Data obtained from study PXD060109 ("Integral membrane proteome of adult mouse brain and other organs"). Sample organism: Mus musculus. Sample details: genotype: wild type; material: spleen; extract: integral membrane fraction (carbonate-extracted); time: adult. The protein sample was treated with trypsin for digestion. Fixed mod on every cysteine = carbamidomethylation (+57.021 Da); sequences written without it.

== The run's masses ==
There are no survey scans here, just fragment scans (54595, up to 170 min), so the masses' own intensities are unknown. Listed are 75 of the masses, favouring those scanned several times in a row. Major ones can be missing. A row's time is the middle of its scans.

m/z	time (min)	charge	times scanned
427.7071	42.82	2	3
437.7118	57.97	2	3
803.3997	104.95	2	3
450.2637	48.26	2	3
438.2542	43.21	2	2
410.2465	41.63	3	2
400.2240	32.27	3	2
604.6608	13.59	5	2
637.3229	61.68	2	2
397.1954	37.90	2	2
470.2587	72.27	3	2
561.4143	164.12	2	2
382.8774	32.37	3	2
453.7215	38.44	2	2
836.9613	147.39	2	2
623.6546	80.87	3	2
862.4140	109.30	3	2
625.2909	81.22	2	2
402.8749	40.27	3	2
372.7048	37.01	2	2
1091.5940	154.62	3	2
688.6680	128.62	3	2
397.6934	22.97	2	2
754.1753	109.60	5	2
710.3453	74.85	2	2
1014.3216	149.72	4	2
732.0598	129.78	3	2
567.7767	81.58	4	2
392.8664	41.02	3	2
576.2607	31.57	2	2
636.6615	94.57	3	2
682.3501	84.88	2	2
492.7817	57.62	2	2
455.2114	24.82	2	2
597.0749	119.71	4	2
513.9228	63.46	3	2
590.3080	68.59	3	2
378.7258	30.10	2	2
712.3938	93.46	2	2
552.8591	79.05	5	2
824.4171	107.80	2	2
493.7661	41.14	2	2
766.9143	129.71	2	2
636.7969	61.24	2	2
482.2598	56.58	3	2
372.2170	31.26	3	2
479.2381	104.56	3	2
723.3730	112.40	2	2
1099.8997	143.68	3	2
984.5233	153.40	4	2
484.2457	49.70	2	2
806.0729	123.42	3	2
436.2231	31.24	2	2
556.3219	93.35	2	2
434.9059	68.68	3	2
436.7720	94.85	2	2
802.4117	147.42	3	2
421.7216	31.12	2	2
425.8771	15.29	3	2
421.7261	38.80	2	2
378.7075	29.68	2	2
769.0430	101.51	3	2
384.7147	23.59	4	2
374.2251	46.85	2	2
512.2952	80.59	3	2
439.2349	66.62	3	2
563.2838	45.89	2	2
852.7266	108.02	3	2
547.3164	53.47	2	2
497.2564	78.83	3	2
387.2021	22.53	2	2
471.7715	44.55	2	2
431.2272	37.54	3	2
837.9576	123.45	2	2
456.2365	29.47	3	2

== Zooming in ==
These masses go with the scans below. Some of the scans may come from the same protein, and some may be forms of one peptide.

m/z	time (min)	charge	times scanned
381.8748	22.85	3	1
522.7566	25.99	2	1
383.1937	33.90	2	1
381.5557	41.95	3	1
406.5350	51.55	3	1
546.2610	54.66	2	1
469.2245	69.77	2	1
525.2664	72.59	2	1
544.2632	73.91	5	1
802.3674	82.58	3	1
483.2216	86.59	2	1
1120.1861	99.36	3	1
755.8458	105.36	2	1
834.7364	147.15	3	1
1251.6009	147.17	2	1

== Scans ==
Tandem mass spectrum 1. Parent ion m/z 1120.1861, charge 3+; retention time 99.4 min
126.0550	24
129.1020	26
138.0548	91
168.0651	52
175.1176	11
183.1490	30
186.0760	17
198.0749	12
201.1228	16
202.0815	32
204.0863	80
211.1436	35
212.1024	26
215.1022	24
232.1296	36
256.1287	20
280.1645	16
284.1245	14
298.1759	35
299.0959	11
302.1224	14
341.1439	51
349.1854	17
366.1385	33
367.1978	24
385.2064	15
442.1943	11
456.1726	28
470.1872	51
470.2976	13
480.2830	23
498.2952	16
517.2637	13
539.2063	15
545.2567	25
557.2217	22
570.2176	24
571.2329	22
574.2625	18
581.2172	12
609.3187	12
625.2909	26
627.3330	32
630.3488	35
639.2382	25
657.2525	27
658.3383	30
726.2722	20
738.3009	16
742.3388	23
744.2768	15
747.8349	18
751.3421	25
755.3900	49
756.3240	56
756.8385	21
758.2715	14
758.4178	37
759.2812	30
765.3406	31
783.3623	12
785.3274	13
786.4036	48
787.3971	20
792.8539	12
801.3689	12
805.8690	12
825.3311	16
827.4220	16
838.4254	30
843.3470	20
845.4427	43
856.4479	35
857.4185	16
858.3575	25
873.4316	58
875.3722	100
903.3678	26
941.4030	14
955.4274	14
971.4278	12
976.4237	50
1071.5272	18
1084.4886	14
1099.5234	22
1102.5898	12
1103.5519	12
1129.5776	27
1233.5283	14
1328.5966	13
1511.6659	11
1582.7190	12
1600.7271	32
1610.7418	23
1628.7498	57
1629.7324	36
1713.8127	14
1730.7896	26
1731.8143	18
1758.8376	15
Peptide: no peptide assigned

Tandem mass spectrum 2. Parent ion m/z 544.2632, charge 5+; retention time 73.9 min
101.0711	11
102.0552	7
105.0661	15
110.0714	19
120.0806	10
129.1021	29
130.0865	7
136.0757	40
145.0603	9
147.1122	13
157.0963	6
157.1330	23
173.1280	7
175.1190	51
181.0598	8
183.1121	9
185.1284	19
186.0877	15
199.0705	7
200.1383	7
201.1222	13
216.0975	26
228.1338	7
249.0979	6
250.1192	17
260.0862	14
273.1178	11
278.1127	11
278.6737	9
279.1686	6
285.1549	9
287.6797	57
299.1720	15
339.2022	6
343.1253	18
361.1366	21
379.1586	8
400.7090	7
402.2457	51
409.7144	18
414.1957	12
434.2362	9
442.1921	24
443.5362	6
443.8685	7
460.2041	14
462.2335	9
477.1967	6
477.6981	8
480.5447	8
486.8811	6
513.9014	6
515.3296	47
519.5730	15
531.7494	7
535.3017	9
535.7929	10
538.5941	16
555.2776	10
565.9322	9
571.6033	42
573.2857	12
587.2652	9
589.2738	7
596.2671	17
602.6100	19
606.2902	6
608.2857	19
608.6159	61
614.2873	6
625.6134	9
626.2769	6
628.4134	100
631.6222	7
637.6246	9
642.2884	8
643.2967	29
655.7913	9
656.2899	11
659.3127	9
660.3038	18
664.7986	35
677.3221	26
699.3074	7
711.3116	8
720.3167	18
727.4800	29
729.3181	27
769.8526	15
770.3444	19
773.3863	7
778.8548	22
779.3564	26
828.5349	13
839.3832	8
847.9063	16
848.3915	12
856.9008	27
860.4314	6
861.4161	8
Peptide: LANYTNLSQGVVEHEEDEDSRRR
Confidence in the match: near certain, 99%
From: Solute carrier family 12 member 7 (Slc12a7, Q9WVL3)
Fragment assignments: {"imm. Q": 101.0711, "imm. E": 102.0552, "imm. H": 110.0714, "internal-GV-CO": 129.1021, "imm. Y": 136.0757, "internal-GV": 157.0963, "a2": 157.1330, "internal-LS-CO": 173.1280, "y1": 175.1190, "internal-LS-H2O": 183.1121, "b2": 185.1284, "internal-AN": 186.0877, "internal-NL-CO": 200.1383, "internal-LS": 201.1222, "internal-TN": 216.0975, "internal-NL": 228.1338, "internal-NY-CO": 250.1192, "internal-SQG": 273.1178, "internal-NY": 278.1127, "y4-H2O(2+)": 278.6737, "y4-NH3(2+)": 279.1686, "internal-QGV": 285.1549, "y4(2+)": 287.6797, "b3": 299.1720, "internal-NYT": 379.1586, "y6-H2O(2+)": 400.7090, "y6(2+)": 409.7144, "a4": 434.2362, "y10(3+)": 443.5362, "y10(3+) isotope": 443.8685, "b4": 462.2335, "y12(3+)": 519.5730, "y8(2+)": 531.7494, "y14(3+)": 571.6033, "y9-H2O(2+)": 587.2652, "y9(2+)": 596.2671, "y15(3+)": 614.2873, "y16(3+)": 643.2967, "y10-H2O(2+)": 655.7913, "y10-NH3(2+)": 656.2899, "b6-H2O": 659.3127, "b6-NH3": 660.3038, "y10(2+)": 664.7986, "b6": 677.3221, "y11-H2O(2+)": 720.3167, "y11(2+)": 729.3181, "y12-H2O(2+)": 769.8526, "y12-NH3(2+)": 770.3444, "b7-NH3": 773.3863, "y12(2+)": 778.8548, "y12(2+) isotope": 779.3564, "b22(3+)": 848.3915, "y14(2+)": 856.9008}
Likely interfering peptide: SGDTVLIGAVR (2+, m/z 544.31): b2 145.0603, b3 260.0862, b4 361.1366, y4 402.2457, b5 460.2041, y5 515.3296, b6 573.2857, y6 628.4134, y7 727.4800

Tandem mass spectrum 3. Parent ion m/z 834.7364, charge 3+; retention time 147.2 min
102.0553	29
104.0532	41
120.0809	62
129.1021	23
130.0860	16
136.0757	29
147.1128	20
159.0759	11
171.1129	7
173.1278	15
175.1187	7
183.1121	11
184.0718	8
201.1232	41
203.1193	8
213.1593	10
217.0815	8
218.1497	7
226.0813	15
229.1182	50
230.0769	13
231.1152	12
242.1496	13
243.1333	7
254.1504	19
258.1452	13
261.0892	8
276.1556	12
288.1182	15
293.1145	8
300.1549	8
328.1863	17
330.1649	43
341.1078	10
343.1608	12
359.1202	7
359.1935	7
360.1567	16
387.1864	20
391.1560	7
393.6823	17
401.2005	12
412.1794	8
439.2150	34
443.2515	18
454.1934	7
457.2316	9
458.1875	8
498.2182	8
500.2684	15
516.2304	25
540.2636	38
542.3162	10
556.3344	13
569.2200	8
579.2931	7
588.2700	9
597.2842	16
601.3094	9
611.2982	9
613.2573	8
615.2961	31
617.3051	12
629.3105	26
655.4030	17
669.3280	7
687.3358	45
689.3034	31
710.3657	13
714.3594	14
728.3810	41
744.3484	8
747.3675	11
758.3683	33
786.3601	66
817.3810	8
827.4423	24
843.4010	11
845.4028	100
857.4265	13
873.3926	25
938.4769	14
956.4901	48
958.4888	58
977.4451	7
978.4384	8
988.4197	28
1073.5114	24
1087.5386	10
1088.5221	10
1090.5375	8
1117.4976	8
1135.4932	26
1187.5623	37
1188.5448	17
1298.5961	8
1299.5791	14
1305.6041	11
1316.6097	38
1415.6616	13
Peptide: ISAEVEVVEMVENDISAFTYEK
Confidence in the match: near certain, 99%
From: Solute carrier family 12 member 7 (Slc12a7, Q9WVL3)
Fragment assignments: {"imm. E": 102.0553, "imm. M": 104.0532, "imm. F": 120.0809, "y1-H2O": 129.1021, "y1-NH3": 130.0860, "imm. Y": 136.0757, "y1": 147.1128, "internal-SA": 159.0759, "a2": 173.1278, "b2-H2O": 183.1121, "b2": 201.1232, "internal-MV-CO": 203.1193, "internal-EV": 229.1182, "internal-ND": 230.0769, "internal-MV": 231.1152, "b3-H2O": 254.1504, "y2-H2O": 258.1452, "internal-EM": 261.0892, "y2": 276.1556, "internal-SAE": 288.1182, "internal-YE": 293.1145, "internal-AEV": 300.1549, "internal-VEV": 328.1863, "internal-END-H2O": 341.1078, "internal-VEN": 343.1608, "internal-END": 359.1202, "internal-VEM": 360.1567, "internal-SAEV": 387.1864, "b4": 401.2005, "y3": 439.2150, "internal-EVEV": 457.2316, "internal-VEND": 458.1875, "b5": 500.2684, "y4": 540.2636, "b6-H2O": 611.2982, "b6": 629.3105, "y5-H2O": 669.3280, "y5": 687.3358, "b7-H2O": 710.3657, "b7": 728.3810, "y19(3+)": 744.3484, "y6": 758.3683, "b8": 827.4423, "y7": 845.4028, "b9-H2O": 938.4769, "b9": 956.4901, "y8": 958.4888, "y9": 1073.5114, "b10": 1087.5386, "y10": 1187.5623, "y11-H2O": 1298.5961, "y11-NH3": 1299.5791, "y11": 1316.6097, "y12": 1415.6616}

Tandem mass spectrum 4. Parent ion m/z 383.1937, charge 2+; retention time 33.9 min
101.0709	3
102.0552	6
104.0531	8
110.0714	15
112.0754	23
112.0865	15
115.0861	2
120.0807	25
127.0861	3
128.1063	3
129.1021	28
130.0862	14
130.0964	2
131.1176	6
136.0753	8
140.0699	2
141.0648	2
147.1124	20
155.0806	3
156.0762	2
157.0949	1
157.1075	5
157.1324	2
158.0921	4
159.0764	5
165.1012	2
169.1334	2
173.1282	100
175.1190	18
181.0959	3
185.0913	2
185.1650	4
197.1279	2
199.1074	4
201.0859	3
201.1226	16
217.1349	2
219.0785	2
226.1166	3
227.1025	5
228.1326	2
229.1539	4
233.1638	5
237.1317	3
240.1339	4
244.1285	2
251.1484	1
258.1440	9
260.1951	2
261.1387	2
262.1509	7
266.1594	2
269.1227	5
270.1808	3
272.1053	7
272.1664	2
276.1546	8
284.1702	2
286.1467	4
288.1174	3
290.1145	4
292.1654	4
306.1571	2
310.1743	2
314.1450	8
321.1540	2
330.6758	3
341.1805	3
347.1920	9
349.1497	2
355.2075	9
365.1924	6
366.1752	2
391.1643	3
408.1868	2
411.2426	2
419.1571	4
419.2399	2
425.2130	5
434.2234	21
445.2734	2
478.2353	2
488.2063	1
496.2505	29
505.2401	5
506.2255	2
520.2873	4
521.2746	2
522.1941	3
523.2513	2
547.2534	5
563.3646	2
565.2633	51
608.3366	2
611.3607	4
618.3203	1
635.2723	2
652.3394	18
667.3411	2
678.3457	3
Peptide: SLMSAEK
Confidence in the match: near certain, 99%
From: Solute carrier family 12 member 7 (Slc12a7, Q9WVL3)
Fragment assignments: {"imm. E": 102.0552, "imm. M": 104.0531, "y1-H2O": 129.1021, "y1-NH3": 130.0862, "y1": 147.1124, "a2": 173.1282, "b2": 201.1226, "y2-H2O": 258.1440, "internal-MSA-H2O": 272.1053, "y2": 276.1546, "internal-SAE": 288.1174, "internal-MSA": 290.1145, "y6-H2O(2+)": 330.6758, "y3": 347.1920, "internal-MSAE": 419.1571, "y4": 434.2234, "y5-H2O": 547.2534, "y5": 565.2633, "y6": 678.3457}

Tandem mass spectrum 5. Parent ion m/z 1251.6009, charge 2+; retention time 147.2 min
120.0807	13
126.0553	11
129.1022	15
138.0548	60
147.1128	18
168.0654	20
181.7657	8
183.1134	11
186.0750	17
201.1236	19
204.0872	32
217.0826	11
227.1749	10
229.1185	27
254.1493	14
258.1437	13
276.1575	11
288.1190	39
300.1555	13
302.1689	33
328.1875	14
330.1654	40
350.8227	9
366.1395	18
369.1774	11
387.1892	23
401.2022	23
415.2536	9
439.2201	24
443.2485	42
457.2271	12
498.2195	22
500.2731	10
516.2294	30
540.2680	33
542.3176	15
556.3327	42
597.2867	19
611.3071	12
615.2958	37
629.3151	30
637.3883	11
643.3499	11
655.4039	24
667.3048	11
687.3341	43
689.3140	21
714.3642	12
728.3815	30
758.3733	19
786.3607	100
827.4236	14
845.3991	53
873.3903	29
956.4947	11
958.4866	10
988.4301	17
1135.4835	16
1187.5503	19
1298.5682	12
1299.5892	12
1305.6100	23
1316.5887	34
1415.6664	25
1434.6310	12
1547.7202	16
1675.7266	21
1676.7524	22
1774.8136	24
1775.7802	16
The same neutral mass as scan 3, at another charge and at about the same time. Recurring here: scan 3's y4, y5, y6, y7, y8, y10, y11 and y12.
Peptide: ISAEVEVVEMVENDISAFTYEK
Confidence in the match: near certain, 99%
From: Solute carrier family 12 member 7 (Slc12a7, Q9WVL3)
Fragment assignments: {"imm. F": 120.0807, "y1-H2O": 129.1022, "y1": 147.1128, "b2-H2O": 183.1134, "b2": 201.1236, "b3-H2O": 254.1493, "y2-H2O": 258.1437, "y2": 276.1575, "internal-SAE": 288.1190, "internal-AEV": 300.1555, "internal-VEV": 328.1875, "internal-SAEV": 387.1892, "b4": 401.2022, "y3": 439.2201, "internal-EVEV": 457.2271, "b5": 500.2731, "y4": 540.2680, "b6-H2O": 611.3071, "b6": 629.3151, "y5": 687.3341, "b7": 728.3815, "y6": 758.3733, "y7": 845.3991, "b9": 956.4947, "y8": 958.4866, "y10": 1187.5503, "y11-H2O": 1298.5682, "y11-NH3": 1299.5892, "y11": 1316.5887, "y12": 1415.6664, "y14": 1675.7266, "y15": 1774.8136}

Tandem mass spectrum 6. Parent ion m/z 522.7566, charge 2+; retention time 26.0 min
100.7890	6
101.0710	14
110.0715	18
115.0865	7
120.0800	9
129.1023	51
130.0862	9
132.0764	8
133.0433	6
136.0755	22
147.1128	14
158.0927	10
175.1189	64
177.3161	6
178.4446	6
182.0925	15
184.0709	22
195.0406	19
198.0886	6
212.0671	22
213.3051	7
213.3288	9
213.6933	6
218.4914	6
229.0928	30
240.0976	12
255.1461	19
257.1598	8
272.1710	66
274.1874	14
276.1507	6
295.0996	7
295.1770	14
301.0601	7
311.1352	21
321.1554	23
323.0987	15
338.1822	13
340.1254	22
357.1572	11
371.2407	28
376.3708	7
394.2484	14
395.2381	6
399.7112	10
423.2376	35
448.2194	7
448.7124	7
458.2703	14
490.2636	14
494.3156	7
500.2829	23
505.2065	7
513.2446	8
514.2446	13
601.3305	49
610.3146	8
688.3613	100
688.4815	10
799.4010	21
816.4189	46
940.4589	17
Peptide: NNQSTEVPR
Confidence in the match: near certain, 99%
From: Arf-GAP with Rho-GAP domain, ANK repeat and PH domain-containing protein 1 (Arap1, Q4LDD4)
Fragment assignments: {"imm. Q": 101.0710, "y1-NH3": 158.0927, "y1": 175.1189, "b2-NH3": 212.0671, "b2": 229.0928, "y2-NH3": 255.1461, "y2": 272.1710, "b3-NH3": 340.1254, "y3": 371.2407, "y7-H2O(2+)": 399.7112, "y4": 500.2829, "precursor-NH3(2+)": 514.2446, "y5": 601.3305, "y6": 688.3613, "y7-NH3": 799.4010, "y7": 816.4189}

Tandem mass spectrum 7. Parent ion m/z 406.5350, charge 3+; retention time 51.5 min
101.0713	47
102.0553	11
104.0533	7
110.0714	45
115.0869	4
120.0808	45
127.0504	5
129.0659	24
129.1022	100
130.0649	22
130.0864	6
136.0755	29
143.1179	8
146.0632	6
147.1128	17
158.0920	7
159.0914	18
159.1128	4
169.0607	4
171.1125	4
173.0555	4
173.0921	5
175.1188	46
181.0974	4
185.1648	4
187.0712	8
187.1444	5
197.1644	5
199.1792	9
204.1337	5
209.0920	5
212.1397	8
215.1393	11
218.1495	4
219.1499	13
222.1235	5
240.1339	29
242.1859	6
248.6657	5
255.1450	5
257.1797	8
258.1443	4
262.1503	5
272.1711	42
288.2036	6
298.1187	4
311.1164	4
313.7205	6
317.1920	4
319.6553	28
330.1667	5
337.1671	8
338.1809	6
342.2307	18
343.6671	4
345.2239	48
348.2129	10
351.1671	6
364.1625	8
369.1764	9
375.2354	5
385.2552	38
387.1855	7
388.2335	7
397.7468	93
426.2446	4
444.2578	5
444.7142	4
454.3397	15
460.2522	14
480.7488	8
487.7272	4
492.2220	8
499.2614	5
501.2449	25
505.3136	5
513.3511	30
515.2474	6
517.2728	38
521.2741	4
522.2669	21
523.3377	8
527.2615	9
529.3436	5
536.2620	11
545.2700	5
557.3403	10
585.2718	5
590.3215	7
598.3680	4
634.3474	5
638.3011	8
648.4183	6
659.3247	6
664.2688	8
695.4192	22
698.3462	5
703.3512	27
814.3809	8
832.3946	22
Peptide: GAEKEWGDGIR
Confidence in the match: near certain, 99%
From: Solute carrier family 12 member 7 (Slc12a7, Q9WVL3) (or a close relative)
Fragment assignments: {"a2": 101.0713, "imm. E": 102.0553, "b2": 129.0659, "y1-NH3": 158.0920, "imm. W": 159.0914, "y1": 175.1188, "y2": 288.2036, "y6-NH3(2+)": 343.6671, "y3": 345.2239, "b6(2+)": 351.1671, "b4-NH3": 369.1764, "internal-EKE": 387.1855, "y4": 460.2522, "y8(2+)": 480.7488, "y5-H2O": 499.2614, "internal-KEWG": 501.2449, "b5": 515.2474, "y5": 517.2728, "y9-H2O(2+)": 536.2620, "y9(2+)": 545.2700, "y6": 703.3512, "y7-H2O": 814.3809, "y7": 832.3946}

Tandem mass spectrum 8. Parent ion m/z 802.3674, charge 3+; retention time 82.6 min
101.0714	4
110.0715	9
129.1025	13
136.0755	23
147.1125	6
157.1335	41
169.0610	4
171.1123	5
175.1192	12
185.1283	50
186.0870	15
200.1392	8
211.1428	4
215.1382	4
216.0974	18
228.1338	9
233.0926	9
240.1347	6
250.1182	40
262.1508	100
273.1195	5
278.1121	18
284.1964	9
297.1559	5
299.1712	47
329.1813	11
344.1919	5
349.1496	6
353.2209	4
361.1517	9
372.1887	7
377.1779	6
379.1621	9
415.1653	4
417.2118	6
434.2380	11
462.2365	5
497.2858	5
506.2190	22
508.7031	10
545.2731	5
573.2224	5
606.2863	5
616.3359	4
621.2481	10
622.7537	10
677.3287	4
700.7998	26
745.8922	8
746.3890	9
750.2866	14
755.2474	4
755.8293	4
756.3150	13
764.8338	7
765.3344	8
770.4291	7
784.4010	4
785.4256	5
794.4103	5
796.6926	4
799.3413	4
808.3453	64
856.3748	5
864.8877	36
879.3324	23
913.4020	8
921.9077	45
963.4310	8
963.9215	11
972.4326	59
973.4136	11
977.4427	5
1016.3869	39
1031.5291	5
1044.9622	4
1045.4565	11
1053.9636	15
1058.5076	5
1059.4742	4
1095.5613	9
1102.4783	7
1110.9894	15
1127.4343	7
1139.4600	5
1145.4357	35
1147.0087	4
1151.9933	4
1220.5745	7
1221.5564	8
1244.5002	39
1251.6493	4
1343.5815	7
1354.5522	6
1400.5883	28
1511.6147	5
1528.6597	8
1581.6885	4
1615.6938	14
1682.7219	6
Relative to scan 2, this peptide measures about 312.20 Da lighter. The peaks in common include scan 2's b2, b3, b4, b6 and y1. Shifted by that mass, divided by the ion's charge: scan 2's y10(2+) to 508.7031 (y8(2+) here), y11(2+) to 573.2224 (y9(2+) here), y12(2+) to 622.7537 (y10(2+) here), y14(2+) to 700.7998 (y12(2+) here).
Peptide: LANYTNLSQGVVEHEEDEDSR
Confidence in the match: near certain, 99%
From: Solute carrier family 12 member 7 (Slc12a7, Q9WVL3)
Fragment assignments: {"imm. Q": 101.0714, "imm. H": 110.0715, "imm. Y": 136.0755, "a2": 157.1335, "y1": 175.1192, "b2": 185.1283, "internal-AN": 186.0870, "internal-NL-CO": 200.1392, "internal-TN": 216.0974, "internal-NL": 228.1338, "internal-NY-CO": 250.1182, "y2": 262.1508, "internal-SQG": 273.1195, "internal-NY": 278.1121, "b3": 299.1712, "internal-TNL": 329.1813, "internal-ANY": 349.1496, "internal-NYT-H2O": 361.1517, "internal-SQGV": 372.1887, "y3": 377.1779, "internal-NYT": 379.1621, "a4": 434.2380, "b4": 462.2365, "y4": 506.2190, "y8(2+)": 508.7031, "b5-H2O": 545.2731, "y9(2+)": 573.2224, "y5": 621.2481, "y10(2+)": 622.7537, "b6": 677.3287, "y12(2+)": 700.7998, "y6": 750.2866, "y13-H2O(2+)": 755.8293, "y13-NH3(2+)": 756.3150, "y13(2+)": 764.8338, "y13(2+) isotope": 765.3344, "precursor-NH3(3+)": 796.6926, "y14-H2O(2+)": 799.3413, "y14(2+)": 808.3453, "y15-NH3(2+)": 856.3748, "y15(2+)": 864.8877, "y7": 879.3324, "y16-NH3(2+)": 913.4020, "y16(2+)": 921.9077, "y17-H2O(2+)": 963.4310, "y17-NH3(2+)": 963.9215, "y17(2+)": 972.4326, "y8": 1016.3869, "y18-H2O(2+)": 1044.9622, "y18-NH3(2+)": 1045.4565, "y18(2+)": 1053.9636, "y19-NH3(2+)": 1102.4783, "y19(2+)": 1110.9894, "y9-H2O": 1127.4343, "y9": 1145.4357, "y10": 1244.5002, "y11": 1343.5815, "y12": 1400.5883, "y13-NH3": 1511.6147, "y13": 1528.6597, "y14": 1615.6938}

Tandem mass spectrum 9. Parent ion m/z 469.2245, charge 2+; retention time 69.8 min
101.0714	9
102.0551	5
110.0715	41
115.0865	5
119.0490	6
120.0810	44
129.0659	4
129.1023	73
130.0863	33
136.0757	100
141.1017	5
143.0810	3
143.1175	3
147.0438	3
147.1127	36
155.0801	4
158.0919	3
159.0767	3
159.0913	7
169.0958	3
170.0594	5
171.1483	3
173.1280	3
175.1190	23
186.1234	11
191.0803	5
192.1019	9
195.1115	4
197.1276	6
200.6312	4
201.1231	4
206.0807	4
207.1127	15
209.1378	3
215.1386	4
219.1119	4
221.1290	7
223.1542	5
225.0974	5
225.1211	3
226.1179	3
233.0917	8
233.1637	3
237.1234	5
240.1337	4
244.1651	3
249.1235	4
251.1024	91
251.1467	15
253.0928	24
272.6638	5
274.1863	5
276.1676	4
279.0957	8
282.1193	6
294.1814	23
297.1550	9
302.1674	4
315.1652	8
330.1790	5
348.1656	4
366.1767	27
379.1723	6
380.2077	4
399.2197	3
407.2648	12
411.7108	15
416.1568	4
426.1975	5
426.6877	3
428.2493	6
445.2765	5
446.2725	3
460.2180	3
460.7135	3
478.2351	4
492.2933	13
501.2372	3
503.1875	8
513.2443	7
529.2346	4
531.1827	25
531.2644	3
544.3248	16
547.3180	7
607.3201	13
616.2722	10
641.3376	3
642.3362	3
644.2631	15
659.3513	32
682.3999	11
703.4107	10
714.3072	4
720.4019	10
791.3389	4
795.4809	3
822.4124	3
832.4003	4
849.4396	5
Peptide: DYDHLFK
Confidence in the match: near certain, 99%
From: Ras-related protein Rab-35 (Rab35, Q6PHN9)
Fragment assignments: {"imm. H": 110.0715, "imm. F": 120.0810, "y1-H2O": 129.1023, "y1-NH3": 130.0863, "imm. Y": 136.0757, "y1": 147.1127, "internal-DH-CO": 225.0974, "a2": 251.1024, "internal-DH": 253.0928, "y4(2+)": 272.6638, "b2": 279.0957, "y2": 294.1814, "y5(2+)": 330.1790, "internal-DHL": 366.1767, "y3": 407.2648, "y6(2+)": 411.7108, "internal-YDH": 416.1568, "precursor-H2O(2+)": 460.2180, "precursor-NH3(2+)": 460.7135, "a4": 503.1875, "internal-DHLF": 513.2443, "b4": 531.1827, "y4": 544.3248, "a5": 616.2722, "y5-H2O": 641.3376, "b5": 644.2631, "y5": 659.3513, "b6": 791.3389, "y6": 822.4124}

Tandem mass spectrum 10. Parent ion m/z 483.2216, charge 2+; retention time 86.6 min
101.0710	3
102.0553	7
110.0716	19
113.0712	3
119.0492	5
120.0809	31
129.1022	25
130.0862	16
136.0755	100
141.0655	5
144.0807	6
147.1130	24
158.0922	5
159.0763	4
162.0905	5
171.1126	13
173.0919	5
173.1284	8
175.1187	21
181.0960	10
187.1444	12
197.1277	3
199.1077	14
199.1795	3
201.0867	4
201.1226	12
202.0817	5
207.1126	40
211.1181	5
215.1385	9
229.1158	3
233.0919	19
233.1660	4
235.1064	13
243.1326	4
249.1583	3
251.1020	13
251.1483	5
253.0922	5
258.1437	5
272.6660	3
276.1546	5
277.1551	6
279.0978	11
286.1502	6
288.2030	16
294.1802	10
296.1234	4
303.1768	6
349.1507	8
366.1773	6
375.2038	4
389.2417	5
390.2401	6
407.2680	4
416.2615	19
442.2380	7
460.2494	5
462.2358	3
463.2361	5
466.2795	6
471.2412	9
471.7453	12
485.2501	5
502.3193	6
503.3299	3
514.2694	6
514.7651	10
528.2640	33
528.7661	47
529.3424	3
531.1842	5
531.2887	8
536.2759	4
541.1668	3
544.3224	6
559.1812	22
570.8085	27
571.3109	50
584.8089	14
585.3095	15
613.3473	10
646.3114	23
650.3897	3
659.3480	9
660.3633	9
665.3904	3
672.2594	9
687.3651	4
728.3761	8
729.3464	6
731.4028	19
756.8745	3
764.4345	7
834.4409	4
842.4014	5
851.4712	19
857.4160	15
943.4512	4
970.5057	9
Compared with scan 9, this peptide measures about 27.99 Da heavier. The peaks in common include scan 9's y1, y2, y3, y4, y4(2+) and y5. Moved by the same mass: scan 9's b4 to 559.1812, b5 to 672.2594.
Peptide: (fo)-DYDHLFK
Confidence in the match: likely, 70%
From: Ras-related protein Rab-35 (Rab35, Q6PHN9), if the peptide is right
Fragment assignments: {"imm. H": 110.0716, "imm. F": 120.0809, "y1-H2O": 129.1022, "y1-NH3": 130.0862, "imm. Y": 136.0755, "y1": 147.1130, "y4(2+)": 272.6660, "y2-NH3": 277.1551, "a2": 279.0978, "y2": 294.1802, "internal-DHL": 366.1773, "y3-NH3": 390.2401, "y3": 407.2680, "a4": 531.1842, "b4-H2O": 541.1668, "y4": 544.3224, "b4": 559.1812, "y5": 659.3480, "b5": 672.2594}

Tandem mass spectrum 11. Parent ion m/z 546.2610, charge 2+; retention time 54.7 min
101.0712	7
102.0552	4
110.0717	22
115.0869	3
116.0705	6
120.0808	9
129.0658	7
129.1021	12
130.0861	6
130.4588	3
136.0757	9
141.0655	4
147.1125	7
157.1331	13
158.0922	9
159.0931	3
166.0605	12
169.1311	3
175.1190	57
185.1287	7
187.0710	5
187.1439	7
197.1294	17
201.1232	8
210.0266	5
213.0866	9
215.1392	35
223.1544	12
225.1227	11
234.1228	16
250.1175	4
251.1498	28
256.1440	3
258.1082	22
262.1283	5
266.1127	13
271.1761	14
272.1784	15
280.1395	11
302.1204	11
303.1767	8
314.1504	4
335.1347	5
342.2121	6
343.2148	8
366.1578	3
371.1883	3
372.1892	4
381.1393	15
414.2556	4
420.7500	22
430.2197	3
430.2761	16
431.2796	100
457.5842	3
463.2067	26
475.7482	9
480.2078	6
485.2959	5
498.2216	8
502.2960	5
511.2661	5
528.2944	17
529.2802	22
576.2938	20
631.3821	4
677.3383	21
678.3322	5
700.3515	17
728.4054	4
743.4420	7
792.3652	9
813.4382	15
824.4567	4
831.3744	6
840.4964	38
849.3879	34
Peptide: ELGDTLCQR
Confidence in the match: near certain, 99%
From: Ficolin-1 (Fcn1, O70165)
Fragment assignments: {"imm. Q": 101.0712, "a1": 102.0552, "y1-NH3": 158.0922, "y1": 175.1190, "a2": 215.1392, "b2-H2O": 225.1227, "y4-NH3(2+)": 280.1395, "y2": 303.1767, "y3": 463.2067, "b5-H2O": 498.2216, "y4": 576.2938, "y5": 677.3383, "y6": 792.3652, "y7-H2O": 831.3744, "y7": 849.3879}

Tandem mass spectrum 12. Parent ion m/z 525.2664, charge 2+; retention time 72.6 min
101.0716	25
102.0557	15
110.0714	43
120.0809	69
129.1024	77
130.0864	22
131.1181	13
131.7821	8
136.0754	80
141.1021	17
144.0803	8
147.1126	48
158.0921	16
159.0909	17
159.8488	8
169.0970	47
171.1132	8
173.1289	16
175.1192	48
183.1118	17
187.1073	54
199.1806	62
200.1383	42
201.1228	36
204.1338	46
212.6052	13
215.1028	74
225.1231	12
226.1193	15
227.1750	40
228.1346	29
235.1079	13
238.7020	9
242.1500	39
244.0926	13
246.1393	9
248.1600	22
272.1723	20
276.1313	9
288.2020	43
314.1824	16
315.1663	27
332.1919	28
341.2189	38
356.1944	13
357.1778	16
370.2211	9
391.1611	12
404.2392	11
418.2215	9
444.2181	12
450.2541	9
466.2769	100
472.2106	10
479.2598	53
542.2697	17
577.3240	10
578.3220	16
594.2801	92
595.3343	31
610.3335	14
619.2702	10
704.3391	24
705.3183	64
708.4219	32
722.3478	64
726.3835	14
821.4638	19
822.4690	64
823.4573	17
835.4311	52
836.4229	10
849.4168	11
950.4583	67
Peptide: VDLQDFQGK
Confidence in the match: near certain, 99%
From: Ficolin-1 (Fcn1, O70165)
Fragment assignments: {"imm. Q": 101.0716, "imm. F": 120.0809, "y1-H2O": 129.1024, "y1-NH3": 130.0864, "y1": 147.1126, "a2": 187.1073, "y2": 204.1338, "b2": 215.1028, "y3-H2O": 314.1824, "y3-NH3": 315.1663, "y3": 332.1919, "internal-DLQ": 357.1778, "internal-QDF": 391.1611, "y7(2+)": 418.2215, "y4": 479.2598, "y5": 594.2801, "y6-H2O": 704.3391, "y6-NH3": 705.3183, "y6": 722.3478, "y7": 835.4311, "y8": 950.4583}

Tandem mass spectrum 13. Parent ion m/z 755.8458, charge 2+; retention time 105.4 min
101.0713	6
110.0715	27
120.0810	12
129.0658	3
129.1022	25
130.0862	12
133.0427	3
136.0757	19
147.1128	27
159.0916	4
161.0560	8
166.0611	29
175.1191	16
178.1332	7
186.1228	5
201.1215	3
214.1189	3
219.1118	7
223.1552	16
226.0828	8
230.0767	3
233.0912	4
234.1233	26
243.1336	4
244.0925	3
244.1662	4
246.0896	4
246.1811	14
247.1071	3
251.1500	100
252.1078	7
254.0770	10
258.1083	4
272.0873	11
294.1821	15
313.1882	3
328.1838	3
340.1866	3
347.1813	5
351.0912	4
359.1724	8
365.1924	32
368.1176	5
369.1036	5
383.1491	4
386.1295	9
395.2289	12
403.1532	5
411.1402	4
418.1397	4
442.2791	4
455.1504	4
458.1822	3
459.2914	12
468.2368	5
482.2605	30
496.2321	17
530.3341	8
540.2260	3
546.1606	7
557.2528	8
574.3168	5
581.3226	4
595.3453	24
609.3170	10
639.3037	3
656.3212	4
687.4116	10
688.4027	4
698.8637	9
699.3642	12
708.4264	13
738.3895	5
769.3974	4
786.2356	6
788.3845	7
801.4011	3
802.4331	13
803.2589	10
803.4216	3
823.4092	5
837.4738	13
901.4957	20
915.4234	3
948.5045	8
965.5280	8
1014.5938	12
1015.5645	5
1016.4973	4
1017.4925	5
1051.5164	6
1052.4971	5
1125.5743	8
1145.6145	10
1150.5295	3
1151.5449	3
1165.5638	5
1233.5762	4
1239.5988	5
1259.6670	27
Peptide: no confident match
Some peaks fit a peptide that may have been co-isolated: LHNMIVDLDNVVK (2+, m/z 755.41): y1 147.1128, y2 246.1811, b2 251.1500, b3 365.1924, y4 459.2914, b4 496.2321, y5 574.3168, b5 609.3170, y7 802.4331, b7 823.4092, y8 901.4957, b10 1165.5638, y11 1259.6670

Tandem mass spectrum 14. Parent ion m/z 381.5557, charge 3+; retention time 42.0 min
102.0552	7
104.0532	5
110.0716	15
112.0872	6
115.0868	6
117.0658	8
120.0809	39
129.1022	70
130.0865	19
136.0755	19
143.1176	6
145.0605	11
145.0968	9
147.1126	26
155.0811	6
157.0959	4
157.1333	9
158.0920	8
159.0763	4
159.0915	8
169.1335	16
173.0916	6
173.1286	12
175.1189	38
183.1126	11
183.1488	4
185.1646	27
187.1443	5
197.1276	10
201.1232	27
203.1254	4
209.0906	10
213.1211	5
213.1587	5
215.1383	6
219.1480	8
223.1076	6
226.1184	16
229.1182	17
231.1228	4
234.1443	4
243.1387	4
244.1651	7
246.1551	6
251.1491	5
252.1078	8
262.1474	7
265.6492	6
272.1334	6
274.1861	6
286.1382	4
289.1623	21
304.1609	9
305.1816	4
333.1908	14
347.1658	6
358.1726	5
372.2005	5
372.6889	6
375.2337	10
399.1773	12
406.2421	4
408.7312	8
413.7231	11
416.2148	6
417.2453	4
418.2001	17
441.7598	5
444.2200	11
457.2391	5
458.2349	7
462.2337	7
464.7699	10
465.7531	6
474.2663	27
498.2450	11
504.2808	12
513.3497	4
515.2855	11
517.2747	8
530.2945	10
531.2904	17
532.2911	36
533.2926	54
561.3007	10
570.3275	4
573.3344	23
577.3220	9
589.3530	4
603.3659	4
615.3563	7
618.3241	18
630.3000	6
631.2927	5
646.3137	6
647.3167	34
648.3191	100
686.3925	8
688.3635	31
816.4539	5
Peptide: VINKDVGIER
Confidence in the match: near certain, 99%
From: Protein PRRC2C (Prrc2c, Q3TLH4)
Fragment assignments: {"imm. E": 102.0552, "imm. R-NH3": 112.0872, "y1-NH3": 158.0920, "y1": 175.1189, "a2": 185.1646, "b2": 213.1587, "b4-H2O(2+)": 219.1480, "y2": 304.1609, "y7(2+)": 408.7312, "y3": 417.2453, "y4-NH3": 457.2391, "y8(2+)": 465.7531, "y4": 474.2663, "b5": 570.3275, "y5": 573.3344, "y6": 688.3635, "y7": 816.4539}

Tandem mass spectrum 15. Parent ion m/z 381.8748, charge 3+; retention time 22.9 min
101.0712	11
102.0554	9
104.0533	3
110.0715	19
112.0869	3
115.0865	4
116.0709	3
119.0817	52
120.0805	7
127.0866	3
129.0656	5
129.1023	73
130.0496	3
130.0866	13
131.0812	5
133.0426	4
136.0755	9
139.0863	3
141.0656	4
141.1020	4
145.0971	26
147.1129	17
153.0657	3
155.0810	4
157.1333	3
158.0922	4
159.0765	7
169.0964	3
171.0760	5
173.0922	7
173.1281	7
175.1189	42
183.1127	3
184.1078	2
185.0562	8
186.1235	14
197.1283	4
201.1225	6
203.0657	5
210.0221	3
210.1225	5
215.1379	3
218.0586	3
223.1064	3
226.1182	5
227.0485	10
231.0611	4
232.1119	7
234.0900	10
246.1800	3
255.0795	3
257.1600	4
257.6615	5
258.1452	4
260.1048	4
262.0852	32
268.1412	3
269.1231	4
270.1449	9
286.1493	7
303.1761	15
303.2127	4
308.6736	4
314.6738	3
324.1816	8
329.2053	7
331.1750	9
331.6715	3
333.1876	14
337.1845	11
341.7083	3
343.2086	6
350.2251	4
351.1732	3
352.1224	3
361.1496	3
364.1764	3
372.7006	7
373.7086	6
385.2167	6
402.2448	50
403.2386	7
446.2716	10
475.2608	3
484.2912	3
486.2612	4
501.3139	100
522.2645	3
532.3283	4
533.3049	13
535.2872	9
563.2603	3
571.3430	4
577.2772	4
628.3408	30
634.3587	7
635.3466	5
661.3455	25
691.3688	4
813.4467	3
Peptide: TASAGKPLQDR
Confidence in the match: very likely, 85%
From: Arf-GAP with Rho-GAP domain, ANK repeat and PH domain-containing protein 1 (Arap1, Q4LDD4)
Fragment assignments: {"imm. Q": 101.0712, "imm. R-NH3": 112.0869, "a2": 145.0971, "b2-H2O": 155.0810, "y1-NH3": 158.0922, "b2": 173.0922, "y1": 175.1189, "y5(2+)": 314.6738, "y9(2+)": 486.2612, "y5": 628.3408}

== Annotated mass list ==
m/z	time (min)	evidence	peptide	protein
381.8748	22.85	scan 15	TASAGKPLQDR	Arap1
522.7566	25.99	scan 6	NNQSTEVPR	Arap1
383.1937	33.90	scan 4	SLMSAEK	Slc12a7
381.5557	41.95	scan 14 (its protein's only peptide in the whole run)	VINKDVGIER	Prrc2c (rests on one peptide)
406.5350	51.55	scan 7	GAEKEWGDGIR	Slc12a7 (or a close relative)
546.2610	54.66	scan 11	ELGDTLCQR	Fcn1
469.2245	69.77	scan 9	DYDHLFK	Rab35
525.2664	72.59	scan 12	VDLQDFQGK	Fcn1
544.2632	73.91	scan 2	LANYTNLSQGVVEHEEDEDSRRR	Slc12a7
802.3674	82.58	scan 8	LANYTNLSQGVVEHEEDEDSR	Slc12a7
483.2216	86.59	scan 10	(fo)-DYDHLFK (uncertain)	Rab35, if the peptide is right
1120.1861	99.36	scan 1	unknown	-
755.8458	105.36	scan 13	unknown	-
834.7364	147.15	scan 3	ISAEVEVVEMVENDISAFTYEK	Slc12a7
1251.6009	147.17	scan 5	ISAEVEVVEMVENDISAFTYEK	Slc12a7

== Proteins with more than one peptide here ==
- Scans 2, 3, 4, 5, 7 and 8: 5 peptides of Solute carrier family 12 member 7 (Slc12a7, Q9WVL3). These scans cover residues 89-111, 656-666, 751-757 and 904-925 of its 1083 residues. 1 of the peptides could also come from a close relative.
- Scans 6 and 15: 2 peptides of Arf-GAP with Rho-GAP domain, ANK repeat and PH domain-containing protein 1 (Arap1, Q4LDD4). These scans cover residues 720-728 and 755-765 of its 1452 residues.
- Scans 11 and 12: 2 peptides of Ficolin-1 (Fcn1, O70165). These scans cover residues 113-121 and 214-222 of its 334 residues.